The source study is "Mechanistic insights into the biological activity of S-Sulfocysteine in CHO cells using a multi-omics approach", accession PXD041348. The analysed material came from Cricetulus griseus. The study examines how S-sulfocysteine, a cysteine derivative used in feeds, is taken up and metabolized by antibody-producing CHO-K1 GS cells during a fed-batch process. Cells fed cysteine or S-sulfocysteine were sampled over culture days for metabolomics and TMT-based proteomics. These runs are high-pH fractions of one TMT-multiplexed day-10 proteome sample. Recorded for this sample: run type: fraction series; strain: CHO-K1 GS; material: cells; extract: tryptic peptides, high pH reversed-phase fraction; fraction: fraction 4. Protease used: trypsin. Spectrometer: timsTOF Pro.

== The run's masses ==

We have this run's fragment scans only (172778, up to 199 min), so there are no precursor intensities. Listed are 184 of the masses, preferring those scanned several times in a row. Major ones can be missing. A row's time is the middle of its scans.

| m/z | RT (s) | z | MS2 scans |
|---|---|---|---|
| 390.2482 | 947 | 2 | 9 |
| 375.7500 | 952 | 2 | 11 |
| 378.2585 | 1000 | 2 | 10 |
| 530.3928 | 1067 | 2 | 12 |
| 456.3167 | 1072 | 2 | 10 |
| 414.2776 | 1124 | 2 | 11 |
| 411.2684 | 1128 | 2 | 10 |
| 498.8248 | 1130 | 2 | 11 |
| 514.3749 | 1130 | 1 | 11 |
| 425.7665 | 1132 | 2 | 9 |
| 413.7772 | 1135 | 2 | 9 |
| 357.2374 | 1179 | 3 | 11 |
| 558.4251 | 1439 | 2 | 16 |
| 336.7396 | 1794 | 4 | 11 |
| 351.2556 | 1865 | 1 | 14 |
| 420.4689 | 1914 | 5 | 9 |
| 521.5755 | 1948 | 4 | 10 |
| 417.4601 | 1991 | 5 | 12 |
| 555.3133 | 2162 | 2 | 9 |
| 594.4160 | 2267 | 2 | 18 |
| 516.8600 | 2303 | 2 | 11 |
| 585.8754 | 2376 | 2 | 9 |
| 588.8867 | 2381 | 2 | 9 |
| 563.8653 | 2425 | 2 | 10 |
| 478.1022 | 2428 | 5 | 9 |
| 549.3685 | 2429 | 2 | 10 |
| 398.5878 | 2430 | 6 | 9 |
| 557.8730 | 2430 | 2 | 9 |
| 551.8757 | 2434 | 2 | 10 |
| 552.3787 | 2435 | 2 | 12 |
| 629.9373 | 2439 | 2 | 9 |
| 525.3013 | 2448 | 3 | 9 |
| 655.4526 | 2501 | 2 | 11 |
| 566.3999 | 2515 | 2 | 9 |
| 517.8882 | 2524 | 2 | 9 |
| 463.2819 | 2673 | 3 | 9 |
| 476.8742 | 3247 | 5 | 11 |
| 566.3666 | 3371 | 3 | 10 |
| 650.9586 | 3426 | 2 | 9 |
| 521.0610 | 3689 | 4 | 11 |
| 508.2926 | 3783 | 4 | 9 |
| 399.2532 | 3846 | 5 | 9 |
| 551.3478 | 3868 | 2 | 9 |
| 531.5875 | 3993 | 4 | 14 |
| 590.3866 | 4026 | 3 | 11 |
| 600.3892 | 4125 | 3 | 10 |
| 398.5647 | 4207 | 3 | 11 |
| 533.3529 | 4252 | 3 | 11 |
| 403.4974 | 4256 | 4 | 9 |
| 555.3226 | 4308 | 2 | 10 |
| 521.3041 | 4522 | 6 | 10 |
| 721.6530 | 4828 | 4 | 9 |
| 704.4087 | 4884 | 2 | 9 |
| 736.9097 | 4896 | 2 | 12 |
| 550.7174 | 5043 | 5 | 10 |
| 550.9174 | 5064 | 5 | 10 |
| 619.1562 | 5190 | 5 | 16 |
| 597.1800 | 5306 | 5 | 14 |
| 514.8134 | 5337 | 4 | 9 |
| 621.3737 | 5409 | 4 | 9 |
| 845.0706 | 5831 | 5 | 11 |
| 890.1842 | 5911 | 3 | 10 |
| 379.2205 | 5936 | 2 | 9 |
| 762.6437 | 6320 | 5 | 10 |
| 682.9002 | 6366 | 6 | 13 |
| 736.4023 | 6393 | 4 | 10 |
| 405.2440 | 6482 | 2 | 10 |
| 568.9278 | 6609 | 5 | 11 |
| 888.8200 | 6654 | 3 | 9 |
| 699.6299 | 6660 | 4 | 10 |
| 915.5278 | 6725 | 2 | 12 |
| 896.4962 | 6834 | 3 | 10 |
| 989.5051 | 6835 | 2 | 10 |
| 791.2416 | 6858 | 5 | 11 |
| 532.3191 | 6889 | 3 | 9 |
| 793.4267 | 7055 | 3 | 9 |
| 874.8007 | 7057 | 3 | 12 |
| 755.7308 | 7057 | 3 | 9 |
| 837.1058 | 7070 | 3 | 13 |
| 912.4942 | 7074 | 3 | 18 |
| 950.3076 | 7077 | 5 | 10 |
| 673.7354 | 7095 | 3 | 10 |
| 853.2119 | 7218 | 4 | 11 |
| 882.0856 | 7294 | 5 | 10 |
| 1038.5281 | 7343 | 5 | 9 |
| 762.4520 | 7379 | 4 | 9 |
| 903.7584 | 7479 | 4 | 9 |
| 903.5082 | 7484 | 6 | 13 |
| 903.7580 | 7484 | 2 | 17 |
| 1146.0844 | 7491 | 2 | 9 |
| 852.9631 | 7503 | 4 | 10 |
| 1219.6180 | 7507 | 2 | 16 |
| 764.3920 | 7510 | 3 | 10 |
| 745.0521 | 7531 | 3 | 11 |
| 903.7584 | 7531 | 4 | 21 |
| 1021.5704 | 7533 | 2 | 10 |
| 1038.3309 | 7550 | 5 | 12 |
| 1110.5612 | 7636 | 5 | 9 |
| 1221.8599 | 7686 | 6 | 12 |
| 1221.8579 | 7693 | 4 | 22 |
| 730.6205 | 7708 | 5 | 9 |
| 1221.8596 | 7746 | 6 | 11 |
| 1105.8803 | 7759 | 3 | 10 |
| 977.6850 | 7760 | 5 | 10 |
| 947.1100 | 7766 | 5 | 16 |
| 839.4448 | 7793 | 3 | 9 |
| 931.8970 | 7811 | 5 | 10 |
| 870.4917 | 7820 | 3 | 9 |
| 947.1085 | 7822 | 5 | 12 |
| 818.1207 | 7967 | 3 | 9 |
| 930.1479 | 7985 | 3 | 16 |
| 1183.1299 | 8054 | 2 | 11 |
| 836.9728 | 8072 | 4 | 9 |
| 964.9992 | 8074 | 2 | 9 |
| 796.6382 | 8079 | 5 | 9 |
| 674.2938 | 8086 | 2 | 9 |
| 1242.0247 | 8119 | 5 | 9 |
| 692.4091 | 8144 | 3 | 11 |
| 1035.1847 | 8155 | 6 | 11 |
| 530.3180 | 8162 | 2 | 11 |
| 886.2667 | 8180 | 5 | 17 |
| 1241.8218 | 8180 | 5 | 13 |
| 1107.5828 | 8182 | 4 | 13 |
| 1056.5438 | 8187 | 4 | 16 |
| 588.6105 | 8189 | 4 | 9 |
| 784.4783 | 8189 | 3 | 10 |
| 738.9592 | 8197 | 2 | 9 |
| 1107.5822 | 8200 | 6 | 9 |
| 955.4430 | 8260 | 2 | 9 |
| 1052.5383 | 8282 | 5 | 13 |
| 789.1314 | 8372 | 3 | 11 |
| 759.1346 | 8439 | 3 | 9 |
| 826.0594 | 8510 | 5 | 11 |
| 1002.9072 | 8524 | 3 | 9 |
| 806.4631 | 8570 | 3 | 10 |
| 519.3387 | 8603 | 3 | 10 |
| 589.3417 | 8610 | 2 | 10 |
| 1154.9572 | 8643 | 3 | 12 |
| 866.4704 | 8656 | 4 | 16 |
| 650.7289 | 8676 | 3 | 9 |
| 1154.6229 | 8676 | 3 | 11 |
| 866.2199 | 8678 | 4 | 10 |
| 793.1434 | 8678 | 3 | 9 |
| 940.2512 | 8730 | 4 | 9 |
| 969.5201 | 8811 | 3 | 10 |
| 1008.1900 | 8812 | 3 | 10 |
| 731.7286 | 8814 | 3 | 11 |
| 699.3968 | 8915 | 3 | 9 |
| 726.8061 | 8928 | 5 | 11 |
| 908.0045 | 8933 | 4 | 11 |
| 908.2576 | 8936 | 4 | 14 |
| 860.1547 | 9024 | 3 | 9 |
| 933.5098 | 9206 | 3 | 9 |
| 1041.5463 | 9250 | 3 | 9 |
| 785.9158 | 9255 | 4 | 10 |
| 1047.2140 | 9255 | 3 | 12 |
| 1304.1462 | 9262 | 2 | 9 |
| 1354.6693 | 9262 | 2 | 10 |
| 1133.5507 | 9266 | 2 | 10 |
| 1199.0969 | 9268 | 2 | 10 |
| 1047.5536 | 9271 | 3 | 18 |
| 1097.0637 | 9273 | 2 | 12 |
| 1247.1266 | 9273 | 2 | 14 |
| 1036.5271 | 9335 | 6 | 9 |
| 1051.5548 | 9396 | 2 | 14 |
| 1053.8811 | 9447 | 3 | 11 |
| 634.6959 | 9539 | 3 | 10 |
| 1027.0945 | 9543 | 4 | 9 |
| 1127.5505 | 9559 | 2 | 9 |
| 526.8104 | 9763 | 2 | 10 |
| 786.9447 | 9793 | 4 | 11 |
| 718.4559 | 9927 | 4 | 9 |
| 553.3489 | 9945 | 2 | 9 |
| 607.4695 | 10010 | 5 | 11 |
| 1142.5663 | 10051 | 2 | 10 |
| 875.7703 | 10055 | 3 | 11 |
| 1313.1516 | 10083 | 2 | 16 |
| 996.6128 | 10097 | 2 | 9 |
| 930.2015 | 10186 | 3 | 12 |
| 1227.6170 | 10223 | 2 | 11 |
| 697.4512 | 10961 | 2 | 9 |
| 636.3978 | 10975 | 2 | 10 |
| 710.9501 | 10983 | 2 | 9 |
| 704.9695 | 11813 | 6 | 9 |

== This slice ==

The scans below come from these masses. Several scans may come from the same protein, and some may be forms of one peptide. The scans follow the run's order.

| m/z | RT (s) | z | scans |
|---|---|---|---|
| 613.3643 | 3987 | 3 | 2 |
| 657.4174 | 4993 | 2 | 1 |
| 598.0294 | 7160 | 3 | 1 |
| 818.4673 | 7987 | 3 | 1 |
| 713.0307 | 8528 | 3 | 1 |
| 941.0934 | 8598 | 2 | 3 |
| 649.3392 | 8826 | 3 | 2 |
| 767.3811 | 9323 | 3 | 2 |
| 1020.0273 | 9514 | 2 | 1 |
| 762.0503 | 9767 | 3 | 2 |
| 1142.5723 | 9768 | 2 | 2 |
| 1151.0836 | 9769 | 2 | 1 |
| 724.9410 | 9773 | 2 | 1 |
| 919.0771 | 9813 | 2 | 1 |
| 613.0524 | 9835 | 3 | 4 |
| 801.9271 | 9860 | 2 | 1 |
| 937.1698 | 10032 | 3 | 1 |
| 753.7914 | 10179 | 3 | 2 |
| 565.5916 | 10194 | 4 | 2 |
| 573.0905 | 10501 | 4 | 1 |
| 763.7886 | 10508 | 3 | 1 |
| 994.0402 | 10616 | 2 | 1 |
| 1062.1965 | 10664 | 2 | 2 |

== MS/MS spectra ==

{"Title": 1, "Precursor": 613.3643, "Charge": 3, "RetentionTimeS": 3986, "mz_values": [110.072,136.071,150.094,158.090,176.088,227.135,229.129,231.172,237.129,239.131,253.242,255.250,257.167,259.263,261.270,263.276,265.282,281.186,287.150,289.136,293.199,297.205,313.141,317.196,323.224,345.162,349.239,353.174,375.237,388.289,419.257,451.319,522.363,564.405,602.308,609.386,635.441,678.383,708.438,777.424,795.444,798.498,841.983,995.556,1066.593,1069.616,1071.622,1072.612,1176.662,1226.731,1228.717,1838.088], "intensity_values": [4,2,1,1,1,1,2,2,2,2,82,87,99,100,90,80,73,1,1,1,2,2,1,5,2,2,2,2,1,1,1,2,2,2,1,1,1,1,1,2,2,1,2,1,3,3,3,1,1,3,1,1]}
Ranking: no confident match

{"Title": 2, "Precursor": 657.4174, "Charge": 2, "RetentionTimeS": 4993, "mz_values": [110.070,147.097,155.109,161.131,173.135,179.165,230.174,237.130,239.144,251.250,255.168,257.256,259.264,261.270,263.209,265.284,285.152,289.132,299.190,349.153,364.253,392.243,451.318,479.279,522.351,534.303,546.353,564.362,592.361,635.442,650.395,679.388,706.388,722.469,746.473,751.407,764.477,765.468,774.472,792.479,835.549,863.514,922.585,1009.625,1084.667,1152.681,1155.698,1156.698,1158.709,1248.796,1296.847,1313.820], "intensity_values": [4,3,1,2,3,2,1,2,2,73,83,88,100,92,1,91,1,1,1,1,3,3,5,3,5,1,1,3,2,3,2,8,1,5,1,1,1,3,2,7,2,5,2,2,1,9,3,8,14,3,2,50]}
Ranking: {"[+304.2071]-SSLSLAK[+304.2071]": "65%", "[+304.2071]-SSISLAK[+304.2071]": "25%"}
The I/L forms fit the peaks equally well.
Protein: Rho guanine nucleotide exchange factor 2 (Arhgef2, G3HGA3)
Ions assigned (top candidate):
364.253 a1
392.243 b1
451.318 y1
479.279 b2
522.351 y2
564.362 a3
592.361 b3
635.442 y3
679.388 b4
722.469 y4
764.477 a5
774.472 b5-H2O
792.479 b5
835.549 y5
863.514 b6
922.585 y6
1313.820 p

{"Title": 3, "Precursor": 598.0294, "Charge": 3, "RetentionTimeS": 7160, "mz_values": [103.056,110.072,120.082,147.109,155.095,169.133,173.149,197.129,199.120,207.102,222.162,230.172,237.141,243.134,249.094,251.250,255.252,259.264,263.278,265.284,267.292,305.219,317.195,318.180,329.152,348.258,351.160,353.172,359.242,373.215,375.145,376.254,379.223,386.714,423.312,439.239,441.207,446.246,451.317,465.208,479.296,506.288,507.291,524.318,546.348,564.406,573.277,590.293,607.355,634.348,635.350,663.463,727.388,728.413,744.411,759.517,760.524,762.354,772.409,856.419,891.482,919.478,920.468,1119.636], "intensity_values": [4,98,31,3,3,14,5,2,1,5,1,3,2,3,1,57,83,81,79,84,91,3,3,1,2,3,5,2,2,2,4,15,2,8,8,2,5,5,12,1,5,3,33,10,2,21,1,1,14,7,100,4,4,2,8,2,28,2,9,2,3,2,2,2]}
Ranking: {"[+304.2071]-AMQHFLPVLK[+304.2071]": "99%"}
Protein: Importin-7 (Ipo7, G3I7Z8)
Ions assigned:
110.072 immonium H
120.082 immonium F
348.258 a1
376.254 b1
386.714 b4++
451.317 y1
479.296 a2
507.291 b2
564.406 y2
607.355 a3
635.350 b3
663.463 y3
744.411 a4
760.524 y4
772.409 b4
891.482 a5
919.478 b5

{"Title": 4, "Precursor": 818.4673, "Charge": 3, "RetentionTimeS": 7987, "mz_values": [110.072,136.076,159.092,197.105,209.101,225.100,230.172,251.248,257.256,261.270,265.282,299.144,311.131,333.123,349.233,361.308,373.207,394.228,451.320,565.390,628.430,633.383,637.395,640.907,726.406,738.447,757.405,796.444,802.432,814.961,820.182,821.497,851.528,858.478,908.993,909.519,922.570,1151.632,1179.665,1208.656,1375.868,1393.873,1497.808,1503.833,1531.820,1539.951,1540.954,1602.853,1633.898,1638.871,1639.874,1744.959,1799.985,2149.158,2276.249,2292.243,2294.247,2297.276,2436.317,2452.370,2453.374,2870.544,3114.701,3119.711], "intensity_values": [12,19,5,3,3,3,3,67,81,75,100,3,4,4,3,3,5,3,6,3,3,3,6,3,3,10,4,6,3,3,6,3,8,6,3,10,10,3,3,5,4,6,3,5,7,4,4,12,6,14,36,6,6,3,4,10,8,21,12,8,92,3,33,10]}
Ranking: {"[+304.2071]-TLNYINQGVSHALTWK[+304.2071]": "99%"}
Protein: Importin-7 (Ipo7, G3I7Z8)
Ions assigned:
110.072 immonium H
136.076 immonium Y
159.092 immonium W
451.320 y1
633.383 b3
637.395 y2
738.447 y3
757.405 b11-H2O++
796.444 b4
851.528 y4
858.478 b13++
908.993 b14++
909.519 b5
922.570 y5
1151.632 b7
1208.656 b8
1531.820 b11
1602.853 b12
1799.985 b14-NH3
2453.374 p

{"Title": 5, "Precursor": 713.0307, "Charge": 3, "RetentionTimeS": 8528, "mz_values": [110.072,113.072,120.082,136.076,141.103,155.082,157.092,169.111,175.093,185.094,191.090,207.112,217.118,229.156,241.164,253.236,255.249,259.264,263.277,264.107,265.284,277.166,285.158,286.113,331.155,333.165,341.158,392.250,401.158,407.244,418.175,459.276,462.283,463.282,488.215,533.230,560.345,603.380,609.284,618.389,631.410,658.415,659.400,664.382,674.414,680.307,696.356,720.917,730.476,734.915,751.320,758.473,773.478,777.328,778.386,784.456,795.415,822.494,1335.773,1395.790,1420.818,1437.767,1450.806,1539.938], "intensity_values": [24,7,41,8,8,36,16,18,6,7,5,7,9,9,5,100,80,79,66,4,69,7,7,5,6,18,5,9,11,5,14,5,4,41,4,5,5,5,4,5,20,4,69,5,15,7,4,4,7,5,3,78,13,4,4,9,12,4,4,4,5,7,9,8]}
Ranking: {"[+304.2071]-SAPVVPSSFNFGGPAPGMN": "70%"}
Protein: Importin-7 (Ipo7, G3I7Z8), if the peptide is right
Ions assigned:
120.082 immonium F
392.250 b1
418.175 y4
463.282 b2
631.410 a4
659.400 b4
680.307 internal-PSSFNF
730.476 a5
758.473 b5
1437.767 b11

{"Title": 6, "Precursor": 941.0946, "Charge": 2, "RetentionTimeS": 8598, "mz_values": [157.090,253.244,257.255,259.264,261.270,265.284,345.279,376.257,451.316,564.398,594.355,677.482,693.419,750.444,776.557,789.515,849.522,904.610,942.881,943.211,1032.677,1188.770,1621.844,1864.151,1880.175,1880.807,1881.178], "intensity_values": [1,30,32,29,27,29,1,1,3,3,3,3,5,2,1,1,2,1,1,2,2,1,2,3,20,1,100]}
Ranking: {"[+304.2071]-AFAVGVQQVLLK[+304.2071]": "90%"}
Protein: Importin-7 (Ipo7, G3I7Z8)
Ions assigned:
376.257 b1
451.316 y1
564.398 y2
594.355 b3
677.482 y3
693.419 b4
750.444 b5
776.557 y4
849.522 b6
904.610 y5
1032.677 y6
1188.770 y8
1881.178 p

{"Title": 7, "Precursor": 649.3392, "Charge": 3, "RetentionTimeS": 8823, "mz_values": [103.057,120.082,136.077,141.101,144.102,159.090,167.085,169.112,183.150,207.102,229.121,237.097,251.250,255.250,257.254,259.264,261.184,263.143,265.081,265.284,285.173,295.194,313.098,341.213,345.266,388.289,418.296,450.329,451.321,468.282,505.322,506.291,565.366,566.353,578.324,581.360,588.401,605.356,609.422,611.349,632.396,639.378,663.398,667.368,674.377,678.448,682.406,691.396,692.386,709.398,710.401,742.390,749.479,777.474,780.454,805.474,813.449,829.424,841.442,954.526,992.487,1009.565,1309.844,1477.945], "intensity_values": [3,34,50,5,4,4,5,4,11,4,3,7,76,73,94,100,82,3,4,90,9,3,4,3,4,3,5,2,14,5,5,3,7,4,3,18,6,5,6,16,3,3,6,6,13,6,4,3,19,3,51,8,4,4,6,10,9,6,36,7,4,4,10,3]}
Ranking: {"[+304.2071]-YLEMIYSMC[+57.0215]K[+304.2071]": "99%"}
Protein: Importin-7 (Ipo7, G3I7Z8)
Ions assigned:
136.077 immonium Y
451.321 y1
468.282 b1
581.360 b2
611.349 y2
682.406 a3
692.386 b3-H2O
710.401 b3
742.390 y3
813.449 a4
829.424 y4
841.442 b4
954.526 b5
992.487 y5

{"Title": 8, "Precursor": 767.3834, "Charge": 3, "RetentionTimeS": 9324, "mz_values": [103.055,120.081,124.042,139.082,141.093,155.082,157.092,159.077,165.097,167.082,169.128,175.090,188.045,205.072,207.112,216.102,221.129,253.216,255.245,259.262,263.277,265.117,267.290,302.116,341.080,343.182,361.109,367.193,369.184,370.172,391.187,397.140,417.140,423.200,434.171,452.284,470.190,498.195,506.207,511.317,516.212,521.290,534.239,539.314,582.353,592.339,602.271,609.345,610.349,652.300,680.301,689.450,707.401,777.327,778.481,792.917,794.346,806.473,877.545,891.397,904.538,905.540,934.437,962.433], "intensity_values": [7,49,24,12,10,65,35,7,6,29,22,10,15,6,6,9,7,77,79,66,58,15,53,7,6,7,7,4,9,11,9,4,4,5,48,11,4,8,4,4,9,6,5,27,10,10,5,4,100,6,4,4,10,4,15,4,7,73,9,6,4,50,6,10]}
Ranking: {"[+304.2071]-FSAPVVPSSFNFGGPAPGM[+15.9949]N": "90%"}
Protein: Importin-7 (Ipo7, G3I7Z8)
Ions assigned:
120.081 immonium F
302.116 internal-PGM[+15.9949]
370.172 y4-CH4SO
417.140 y4-NH3
434.171 y4
452.284 b1
511.317 a2
539.314 b2
582.353 a3
592.339 b3-H2O
602.271 y6
610.349 b3
652.300 y8-CH4SO
680.301 internal-PSSFNF
707.401 b4
778.481 a5
806.473 b5
877.545 a6
905.540 b6

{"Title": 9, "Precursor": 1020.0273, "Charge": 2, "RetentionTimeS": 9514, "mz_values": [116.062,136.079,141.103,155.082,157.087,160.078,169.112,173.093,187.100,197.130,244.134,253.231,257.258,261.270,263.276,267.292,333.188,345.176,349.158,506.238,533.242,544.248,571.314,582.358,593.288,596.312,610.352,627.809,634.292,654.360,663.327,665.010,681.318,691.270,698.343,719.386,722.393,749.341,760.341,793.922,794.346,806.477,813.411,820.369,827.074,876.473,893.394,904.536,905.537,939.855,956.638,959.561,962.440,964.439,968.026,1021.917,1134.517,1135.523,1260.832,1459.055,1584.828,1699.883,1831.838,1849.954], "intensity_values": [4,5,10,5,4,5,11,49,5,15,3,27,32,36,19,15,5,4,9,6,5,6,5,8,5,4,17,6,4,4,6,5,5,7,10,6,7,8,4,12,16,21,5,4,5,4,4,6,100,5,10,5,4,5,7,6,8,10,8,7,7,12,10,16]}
Compared with scan 8, the neutral mass is about 261.09 Da lighter. Recurring here: scan 8's b3, b5 and b6.
Ranking: {"[+304.2071]-FSAPVVPSSFNFGGPAPG": "75%"}
Protein: Importin-7 (Ipo7, G3I7Z8), if the peptide is right
Ions assigned:
155.082 y2-H2O
173.093 y2
244.134 y3
582.358 a3
610.352 b3
806.477 b5
905.537 b6
1134.517 y12
1135.523 y12 isotope
1584.828 b12
1849.954 b16-NH3

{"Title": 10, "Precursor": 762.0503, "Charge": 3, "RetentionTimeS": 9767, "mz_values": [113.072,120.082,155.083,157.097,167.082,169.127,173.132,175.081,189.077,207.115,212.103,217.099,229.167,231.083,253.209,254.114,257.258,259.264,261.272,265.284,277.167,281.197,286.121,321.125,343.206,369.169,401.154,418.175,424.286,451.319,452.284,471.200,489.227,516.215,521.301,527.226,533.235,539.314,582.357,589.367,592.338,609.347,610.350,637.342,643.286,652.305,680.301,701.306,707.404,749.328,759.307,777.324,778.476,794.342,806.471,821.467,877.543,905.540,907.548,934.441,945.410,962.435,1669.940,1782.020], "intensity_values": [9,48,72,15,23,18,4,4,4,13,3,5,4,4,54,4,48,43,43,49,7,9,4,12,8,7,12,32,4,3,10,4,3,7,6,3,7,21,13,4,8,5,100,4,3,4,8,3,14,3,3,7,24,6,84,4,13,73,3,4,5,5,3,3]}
Against scan 8, this peptide measures about 16.00 Da lighter. Recurring here: scan 8's b1, b2, b3, b4, b5 and b6. Shifted by that mass: that scan's y4 to 418.175.
Ranking: {"[+304.2071]-FSAPVVPSSFNFGGPAPGMN": "90%"}
Protein: Importin-7 (Ipo7, G3I7Z8)
Ions assigned:
120.082 immonium F
155.083 internal-GP
212.103 internal-GGP
286.121 internal-PGM
321.125 y3
418.175 y4
424.286 a1
452.284 b1
521.301 b2-H2O
533.235 internal-PSSFN
539.314 b2
582.357 a3
592.338 b3-H2O
610.350 b3
643.286 y7
680.301 internal-PSSFNF
707.404 b4
778.476 a5
806.471 b5
877.543 a6
905.540 b6

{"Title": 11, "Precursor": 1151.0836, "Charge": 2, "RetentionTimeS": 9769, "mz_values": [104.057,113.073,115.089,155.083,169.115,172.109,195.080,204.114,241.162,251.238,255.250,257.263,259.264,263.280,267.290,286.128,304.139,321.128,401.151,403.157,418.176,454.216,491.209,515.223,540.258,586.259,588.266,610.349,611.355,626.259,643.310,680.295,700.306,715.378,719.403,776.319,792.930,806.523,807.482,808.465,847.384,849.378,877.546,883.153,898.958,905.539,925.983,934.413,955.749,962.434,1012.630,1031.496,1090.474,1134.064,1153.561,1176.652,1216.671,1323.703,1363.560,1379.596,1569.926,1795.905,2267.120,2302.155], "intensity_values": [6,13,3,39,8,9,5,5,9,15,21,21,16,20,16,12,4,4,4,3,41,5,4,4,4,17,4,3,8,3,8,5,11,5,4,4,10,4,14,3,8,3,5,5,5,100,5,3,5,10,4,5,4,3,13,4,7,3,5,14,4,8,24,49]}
Ranking: no reliable match

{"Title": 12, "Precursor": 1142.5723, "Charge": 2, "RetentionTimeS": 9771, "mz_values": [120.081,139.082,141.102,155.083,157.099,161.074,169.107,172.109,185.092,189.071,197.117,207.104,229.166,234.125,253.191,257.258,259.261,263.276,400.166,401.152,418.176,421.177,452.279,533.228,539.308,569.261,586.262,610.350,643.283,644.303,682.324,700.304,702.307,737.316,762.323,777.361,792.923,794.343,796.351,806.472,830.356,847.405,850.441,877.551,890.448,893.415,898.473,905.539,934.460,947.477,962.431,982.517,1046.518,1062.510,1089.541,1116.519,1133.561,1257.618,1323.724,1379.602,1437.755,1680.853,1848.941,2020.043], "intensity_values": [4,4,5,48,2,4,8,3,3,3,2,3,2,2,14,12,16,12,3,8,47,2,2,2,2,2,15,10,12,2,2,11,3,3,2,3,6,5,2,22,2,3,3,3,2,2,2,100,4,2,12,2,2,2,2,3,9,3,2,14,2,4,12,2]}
The same neutral mass as scan 10, at another charge and at about the same time. The peaks in common include scan 10's b1, b2, b3, b5, b6, y4 and y7.
Ranking: {"[+304.2071]-FSAPVVPSSFNFGGPAPGMN": "99%"}
Protein: Importin-7 (Ipo7, G3I7Z8)
Ions assigned:
120.081 immonium F
185.092 internal-PS
400.166 y4-H2O
401.152 y4-NH3
418.176 y4
452.279 b1
539.308 b2
586.262 y6
610.350 b3
643.283 y7
700.304 y8
806.472 b5
830.356 y9-NH3
905.539 b6
1133.561 p-H2O++
1323.724 b10
1379.602 y14
1437.755 b11
1680.853 b14-H2O
1848.941 b16-H2O

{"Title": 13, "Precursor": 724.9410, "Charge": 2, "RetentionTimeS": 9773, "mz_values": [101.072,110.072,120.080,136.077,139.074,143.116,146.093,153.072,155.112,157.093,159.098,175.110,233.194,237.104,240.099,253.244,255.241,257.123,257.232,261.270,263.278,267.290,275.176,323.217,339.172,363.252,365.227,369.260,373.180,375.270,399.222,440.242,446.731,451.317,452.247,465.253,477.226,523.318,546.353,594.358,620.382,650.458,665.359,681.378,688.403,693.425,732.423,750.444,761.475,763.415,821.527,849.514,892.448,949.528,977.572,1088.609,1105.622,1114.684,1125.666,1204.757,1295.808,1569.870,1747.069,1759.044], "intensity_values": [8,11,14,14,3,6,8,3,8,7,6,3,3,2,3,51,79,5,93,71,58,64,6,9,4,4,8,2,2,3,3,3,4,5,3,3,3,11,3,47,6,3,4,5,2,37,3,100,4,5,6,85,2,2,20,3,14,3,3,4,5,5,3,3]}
Relative to scan 6, this peptide measures about 432.31 Da lighter. Recurring here: that scan's b3, b4, b5 and b6.
Ranking: {"[+304.2071]-AFAVGVQQVLL": "99%"}
Protein: Importin-7 (Ipo7, G3I7Z8)
Ions assigned:
101.072 immonium Q
120.080 immonium F
523.318 b2
594.358 b3
693.425 b4
750.444 b5
849.514 b6
977.572 b7
1088.609 b8-NH3
1105.622 b8

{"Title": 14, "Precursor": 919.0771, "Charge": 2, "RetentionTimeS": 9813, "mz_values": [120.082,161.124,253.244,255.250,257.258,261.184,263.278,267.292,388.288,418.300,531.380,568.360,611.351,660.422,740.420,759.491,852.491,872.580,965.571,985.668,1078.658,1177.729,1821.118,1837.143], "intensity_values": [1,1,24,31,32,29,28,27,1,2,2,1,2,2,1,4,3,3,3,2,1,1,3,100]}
Ranking: {"[+304.2071]-LLEVIILQC[+57.0215]K[+304.2071]": "90%"}
Protein: Importin-7 (Ipo7, G3I7Z8)
Ions assigned:
418.300 b1
531.380 b2
611.351 y2
660.422 b3
759.491 b4
852.491 y4
872.580 b5
965.571 y5
985.668 b6
1078.658 y6
1177.729 y7
1837.143 p

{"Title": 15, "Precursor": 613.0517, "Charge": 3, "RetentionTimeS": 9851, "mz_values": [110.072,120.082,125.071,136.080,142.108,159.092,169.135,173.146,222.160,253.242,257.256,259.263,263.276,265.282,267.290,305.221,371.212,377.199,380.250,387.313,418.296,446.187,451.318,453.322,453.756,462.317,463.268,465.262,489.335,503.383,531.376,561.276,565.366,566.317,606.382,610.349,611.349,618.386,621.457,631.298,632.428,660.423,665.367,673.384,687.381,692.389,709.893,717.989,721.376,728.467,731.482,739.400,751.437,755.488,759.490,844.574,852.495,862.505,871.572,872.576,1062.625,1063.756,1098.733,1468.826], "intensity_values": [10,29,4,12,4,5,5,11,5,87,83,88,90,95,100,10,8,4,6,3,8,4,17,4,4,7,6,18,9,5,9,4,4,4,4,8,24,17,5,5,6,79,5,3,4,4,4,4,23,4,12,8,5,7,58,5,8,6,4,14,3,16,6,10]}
The same neutral mass as scan 14, at another charge. The peaks in common include scan 14's b1, b2, b3, b4, b5, y2 and y4.
Ranking: {"[+304.2071]-LLEVIILQC[+57.0215]K[+304.2071]": "99%"}
Protein: Importin-7 (Ipo7, G3I7Z8)
Ions assigned:
418.296 b1
451.318 y1
503.383 a2
531.376 b2
611.349 y2
632.428 a3
660.423 b3
739.400 y3
759.490 b4
844.574 a5
852.495 y4
872.576 b5
1098.733 b7

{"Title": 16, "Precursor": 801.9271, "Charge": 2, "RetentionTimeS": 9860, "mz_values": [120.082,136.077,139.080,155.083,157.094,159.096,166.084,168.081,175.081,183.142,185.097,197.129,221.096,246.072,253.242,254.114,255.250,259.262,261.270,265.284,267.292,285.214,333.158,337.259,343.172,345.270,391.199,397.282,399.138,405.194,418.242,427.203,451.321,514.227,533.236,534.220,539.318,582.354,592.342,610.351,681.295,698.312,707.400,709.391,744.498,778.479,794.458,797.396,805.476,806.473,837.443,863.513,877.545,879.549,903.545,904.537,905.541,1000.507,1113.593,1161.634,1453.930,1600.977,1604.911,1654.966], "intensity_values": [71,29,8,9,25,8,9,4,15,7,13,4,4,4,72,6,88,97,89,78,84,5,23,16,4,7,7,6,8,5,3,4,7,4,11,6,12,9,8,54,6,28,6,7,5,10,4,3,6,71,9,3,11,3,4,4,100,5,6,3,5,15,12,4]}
Against scan 10, the neutral mass is about 681.29 Da lighter. The peaks in common include that scan's b2, b3, b4, b5 and b6.
Ranking: {"[+304.2071]-FSAPVVPSSFNF": "99%"}
Protein: Importin-7 (Ipo7, G3I7Z8)
Ions assigned:
120.082 immonium F
166.084 y1
427.203 y3
514.227 y4
533.236 internal-PSSFN
539.318 b2
582.354 a3
592.342 b3-H2O
610.351 b3
681.295 y6-NH3
698.312 y6
707.400 b4
778.479 a5
797.396 y7
806.473 b5
877.545 a6
905.541 b6

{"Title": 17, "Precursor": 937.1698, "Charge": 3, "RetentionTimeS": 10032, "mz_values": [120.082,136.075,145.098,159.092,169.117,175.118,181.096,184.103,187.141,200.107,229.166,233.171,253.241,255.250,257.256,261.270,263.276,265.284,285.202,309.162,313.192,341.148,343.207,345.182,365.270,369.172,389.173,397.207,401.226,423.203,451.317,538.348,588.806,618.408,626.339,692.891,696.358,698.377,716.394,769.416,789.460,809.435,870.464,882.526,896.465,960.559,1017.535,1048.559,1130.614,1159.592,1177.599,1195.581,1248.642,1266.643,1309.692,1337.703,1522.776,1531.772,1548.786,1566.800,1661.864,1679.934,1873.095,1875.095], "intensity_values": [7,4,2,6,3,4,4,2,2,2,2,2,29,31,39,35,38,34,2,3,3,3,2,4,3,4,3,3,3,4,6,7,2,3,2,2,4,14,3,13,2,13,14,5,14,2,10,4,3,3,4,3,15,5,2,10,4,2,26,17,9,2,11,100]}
Ranking: {"[+304.2071]-EDFISPTTAAQTLLFTAC[+57.0215]SK[+304.2071]": "99%"}
Protein: Importin-7 (Ipo7, G3I7Z8)
Ions assigned:
120.082 immonium F
451.317 y1
538.348 y2
696.358 b3
698.377 y3
769.416 y4
809.435 b4
870.464 y5
896.465 b5
1017.535 y6
1048.559 y17-H2O++
1130.614 y7
1177.599 b8-H2O
1248.642 b9-H2O
1266.643 b9
1309.692 a10
1337.703 b10
1548.786 b12-H2O
1566.800 b12
1661.864 b13-H2O

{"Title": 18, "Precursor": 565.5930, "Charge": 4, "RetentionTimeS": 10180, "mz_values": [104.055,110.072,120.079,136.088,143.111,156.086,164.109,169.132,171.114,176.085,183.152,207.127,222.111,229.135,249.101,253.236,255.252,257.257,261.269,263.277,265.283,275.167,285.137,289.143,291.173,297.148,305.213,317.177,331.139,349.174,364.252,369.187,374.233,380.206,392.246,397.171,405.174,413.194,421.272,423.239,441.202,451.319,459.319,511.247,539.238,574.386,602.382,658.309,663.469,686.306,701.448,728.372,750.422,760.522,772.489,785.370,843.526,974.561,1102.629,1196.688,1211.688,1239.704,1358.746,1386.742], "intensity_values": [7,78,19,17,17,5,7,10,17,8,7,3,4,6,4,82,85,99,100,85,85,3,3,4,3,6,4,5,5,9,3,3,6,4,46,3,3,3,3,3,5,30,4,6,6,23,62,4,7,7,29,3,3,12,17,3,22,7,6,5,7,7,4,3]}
Against scan 3, this peptide measures about 467.28 Da heavier. Shared peaks include scan 3's y1, y3 and y4. Shifted by that mass: that scan's b1 to 843.526 (b6 here), b2 to 974.561 (b7 here), b3 to 1102.629 (b8 here), b5 to 1386.742 (b10 here).
Ranking: {"[+304.2071]-SPLVAAMQHFLPVLK[+304.2071]": "99%"}
Protein: Importin-7 (Ipo7, G3I7Z8)
Ions assigned:
104.055 immonium M
110.072 immonium H
120.079 immonium F
305.213 cleaved tag
364.252 a1
392.246 b1
413.194 internal-QHF
451.319 y1
574.386 a3
602.382 b3
663.469 y3
701.448 b4
750.422 b11++
760.522 y4
772.489 b5
843.526 b6
974.561 b7
1102.629 b8
1358.746 a10
1386.742 b10

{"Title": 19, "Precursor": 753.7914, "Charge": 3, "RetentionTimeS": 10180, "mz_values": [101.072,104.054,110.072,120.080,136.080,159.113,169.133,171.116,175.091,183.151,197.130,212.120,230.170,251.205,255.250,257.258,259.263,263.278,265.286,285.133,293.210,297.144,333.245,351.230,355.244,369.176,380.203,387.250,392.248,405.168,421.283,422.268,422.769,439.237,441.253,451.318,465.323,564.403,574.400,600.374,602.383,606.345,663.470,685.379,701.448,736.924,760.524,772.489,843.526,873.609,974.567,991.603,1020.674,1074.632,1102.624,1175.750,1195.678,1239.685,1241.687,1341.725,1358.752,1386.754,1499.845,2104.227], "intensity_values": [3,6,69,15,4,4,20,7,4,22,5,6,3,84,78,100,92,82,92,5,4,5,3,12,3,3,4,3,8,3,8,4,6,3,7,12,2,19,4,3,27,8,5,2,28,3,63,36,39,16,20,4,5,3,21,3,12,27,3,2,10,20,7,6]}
Same neutral mass as scan 18, in a different charge state and at about the same time. The peaks in common include scan 18's b5, b6, b7, b8, b10, y1, y3 and y4.
Ranking: {"[+304.2071]-SPLVAAMQHFLPVLK[+304.2071]": "99%"}
Protein: Importin-7 (Ipo7, G3I7Z8)
Ions assigned:
101.072 immonium Q
104.054 immonium M
110.072 immonium H
120.080 immonium F
392.248 b1
451.318 y1
564.403 y2
602.383 b3
663.470 y3
701.448 b4
760.524 y4
772.489 b5
843.526 b6
873.609 y5
974.567 b7
1020.674 y6
1074.632 a8
1102.624 b8
1239.685 b9
1358.752 a10
1386.754 b10
1499.845 b11

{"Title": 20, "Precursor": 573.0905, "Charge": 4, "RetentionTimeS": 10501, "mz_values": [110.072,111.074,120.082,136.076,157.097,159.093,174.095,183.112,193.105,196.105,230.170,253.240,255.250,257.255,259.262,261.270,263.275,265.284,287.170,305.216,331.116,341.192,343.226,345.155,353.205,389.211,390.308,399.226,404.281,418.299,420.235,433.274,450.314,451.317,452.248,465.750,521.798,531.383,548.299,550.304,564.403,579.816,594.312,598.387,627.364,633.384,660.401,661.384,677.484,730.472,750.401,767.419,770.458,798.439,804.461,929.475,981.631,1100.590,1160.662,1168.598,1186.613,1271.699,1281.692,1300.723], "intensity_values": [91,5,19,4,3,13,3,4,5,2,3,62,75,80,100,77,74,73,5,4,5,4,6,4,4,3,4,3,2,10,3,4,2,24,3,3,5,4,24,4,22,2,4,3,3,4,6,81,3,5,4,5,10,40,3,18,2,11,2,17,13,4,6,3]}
Ranking: {"[+304.2071]-DGALHMIGSLAEILLK[+304.2071]": "99%"}
Protein: Importin-7 (Ipo7, G3I7Z8)
Ions assigned:
110.072 immonium H
111.074 immonium H isotope
420.235 b1
451.317 y1
548.299 b3
550.304 b8++
564.403 y2
633.384 a4
661.384 b4
677.484 y3
750.401 b12++
798.439 b5
929.475 b6
1168.598 b9-H2O
1186.613 b9
1281.692 b10-H2O

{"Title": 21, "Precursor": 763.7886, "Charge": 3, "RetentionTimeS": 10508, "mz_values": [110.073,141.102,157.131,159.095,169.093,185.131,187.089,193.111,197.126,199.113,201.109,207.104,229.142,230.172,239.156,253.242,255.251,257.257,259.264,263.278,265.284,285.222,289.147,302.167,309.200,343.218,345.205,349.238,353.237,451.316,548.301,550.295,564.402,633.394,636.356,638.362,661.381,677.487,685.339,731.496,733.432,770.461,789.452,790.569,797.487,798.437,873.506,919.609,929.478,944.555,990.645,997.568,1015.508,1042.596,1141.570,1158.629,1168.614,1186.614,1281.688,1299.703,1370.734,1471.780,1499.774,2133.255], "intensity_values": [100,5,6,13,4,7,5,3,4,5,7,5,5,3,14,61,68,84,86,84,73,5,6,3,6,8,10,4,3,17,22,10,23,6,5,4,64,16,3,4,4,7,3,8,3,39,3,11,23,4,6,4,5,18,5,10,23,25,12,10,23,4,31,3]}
The same neutral mass as scan 20, in a different charge state and at about the same time. Shared peaks include scan 20's b4, b5, b6, b8++, b9, y1, y2 and y3.
Ranking: {"[+304.2071]-DGALHMIGSLAEILLK[+304.2071]": "99%"}
Protein: Importin-7 (Ipo7, G3I7Z8)
Ions assigned:
110.073 immonium H
451.316 y1
548.301 b3
550.295 b8++
564.402 y2
661.381 b4
677.487 y3
790.569 y4
798.437 b5
919.609 y5
929.478 b6
990.645 y6
1168.614 b9-H2O
1186.614 b9
1281.688 b10-H2O
1299.703 b10
1370.734 b11
1471.780 a12
1499.774 b12

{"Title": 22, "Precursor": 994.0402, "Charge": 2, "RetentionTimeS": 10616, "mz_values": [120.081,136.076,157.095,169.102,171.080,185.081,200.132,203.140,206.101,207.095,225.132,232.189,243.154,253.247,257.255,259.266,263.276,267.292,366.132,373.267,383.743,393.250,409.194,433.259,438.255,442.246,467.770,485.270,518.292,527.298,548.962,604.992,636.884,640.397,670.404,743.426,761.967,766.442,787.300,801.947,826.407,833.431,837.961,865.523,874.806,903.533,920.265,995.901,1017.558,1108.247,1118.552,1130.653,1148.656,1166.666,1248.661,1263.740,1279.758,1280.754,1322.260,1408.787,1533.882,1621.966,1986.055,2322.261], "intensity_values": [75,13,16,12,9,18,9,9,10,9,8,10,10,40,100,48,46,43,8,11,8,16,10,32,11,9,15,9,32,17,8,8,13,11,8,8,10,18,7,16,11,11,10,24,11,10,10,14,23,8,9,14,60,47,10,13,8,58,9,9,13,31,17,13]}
Ranking: {"[+304.2071]-SLNFVSTLLQITMSE": "65%"}
Protein: Importin-7 (Ipo7, G3I7Z8), if the peptide is right
Ions assigned:
120.081 immonium F
366.132 y3
766.442 b4
865.523 b5
1148.656 b8-H2O
1166.666 b8
1279.758 b9
1621.966 b12

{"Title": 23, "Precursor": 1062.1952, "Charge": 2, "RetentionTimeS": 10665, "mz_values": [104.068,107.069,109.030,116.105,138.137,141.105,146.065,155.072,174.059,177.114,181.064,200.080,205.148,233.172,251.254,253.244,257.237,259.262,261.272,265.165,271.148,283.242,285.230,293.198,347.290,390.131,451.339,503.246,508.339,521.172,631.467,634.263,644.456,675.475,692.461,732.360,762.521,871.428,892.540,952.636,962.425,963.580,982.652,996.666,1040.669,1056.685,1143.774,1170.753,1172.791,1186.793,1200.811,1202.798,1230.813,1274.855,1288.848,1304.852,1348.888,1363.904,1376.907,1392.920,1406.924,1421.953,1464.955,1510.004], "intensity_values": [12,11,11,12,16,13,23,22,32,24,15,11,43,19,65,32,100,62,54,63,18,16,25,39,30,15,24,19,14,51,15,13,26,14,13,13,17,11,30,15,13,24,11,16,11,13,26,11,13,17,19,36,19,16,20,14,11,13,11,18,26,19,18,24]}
Ranking: none found

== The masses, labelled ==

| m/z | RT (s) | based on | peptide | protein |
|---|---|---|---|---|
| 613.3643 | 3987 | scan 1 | unknown | - |
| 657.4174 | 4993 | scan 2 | [+304.2071]-SSLSLAK[+304.2071] (I or L uncertain) | Arhgef2 |
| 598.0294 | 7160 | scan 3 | [+304.2071]-AMQHFLPVLK[+304.2071] | Ipo7 |
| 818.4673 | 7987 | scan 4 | [+304.2071]-TLNYINQGVSHALTWK[+304.2071] | Ipo7 |
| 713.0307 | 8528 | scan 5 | [+304.2071]-SAPVVPSSFNFGGPAPGMN (uncertain) | Ipo7, if the peptide is right |
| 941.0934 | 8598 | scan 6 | [+304.2071]-AFAVGVQQVLLK[+304.2071] | Ipo7 |
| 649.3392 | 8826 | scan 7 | [+304.2071]-YLEMIYSMC[+57.0215]K[+304.2071] | Ipo7 |
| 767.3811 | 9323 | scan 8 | [+304.2071]-FSAPVVPSSFNFGGPAPGM[+15.9949]N | Ipo7 |
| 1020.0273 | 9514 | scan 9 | [+304.2071]-FSAPVVPSSFNFGGPAPG (uncertain) | Ipo7, if the peptide is right |
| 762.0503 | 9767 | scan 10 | [+304.2071]-FSAPVVPSSFNFGGPAPGMN | Ipo7 |
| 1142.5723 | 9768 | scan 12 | [+304.2071]-FSAPVVPSSFNFGGPAPGMN | Ipo7 |
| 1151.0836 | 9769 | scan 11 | unknown | - |
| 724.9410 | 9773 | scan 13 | [+304.2071]-AFAVGVQQVLL | Ipo7 |
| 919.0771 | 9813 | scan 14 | [+304.2071]-LLEVIILQC[+57.0215]K[+304.2071] | Ipo7 |
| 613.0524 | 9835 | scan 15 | [+304.2071]-LLEVIILQC[+57.0215]K[+304.2071] | Ipo7 |
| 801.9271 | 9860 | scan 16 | [+304.2071]-FSAPVVPSSFNF | Ipo7 |
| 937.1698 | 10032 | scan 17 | [+304.2071]-EDFISPTTAAQTLLFTAC[+57.0215]SK[+304.2071] | Ipo7 |
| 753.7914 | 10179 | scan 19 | [+304.2071]-SPLVAAMQHFLPVLK[+304.2071] | Ipo7 |
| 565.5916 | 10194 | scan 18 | [+304.2071]-SPLVAAMQHFLPVLK[+304.2071] | Ipo7 |
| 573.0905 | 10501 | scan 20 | [+304.2071]-DGALHMIGSLAEILLK[+304.2071] | Ipo7 |
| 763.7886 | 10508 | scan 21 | [+304.2071]-DGALHMIGSLAEILLK[+304.2071] | Ipo7 |
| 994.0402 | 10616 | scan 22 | [+304.2071]-SLNFVSTLLQITMSE (uncertain) | Ipo7, if the peptide is right |
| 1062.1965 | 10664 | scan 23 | unknown | - |

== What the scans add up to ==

- Scans 3, 4, 6, 7, 8, 10, 12, 13, 14, 15, 16, 17, 18, 19, 20 and 21: 11 peptides of Importin-7 (Ipo7, G3I7Z8). These scans cover residues 168-182, 295-306, 325-340, 384-403, 430-445, 714-723, 741-750 and 1019-1038 of its 1038 residues. Scans 5, 9 and 22 may belong here too.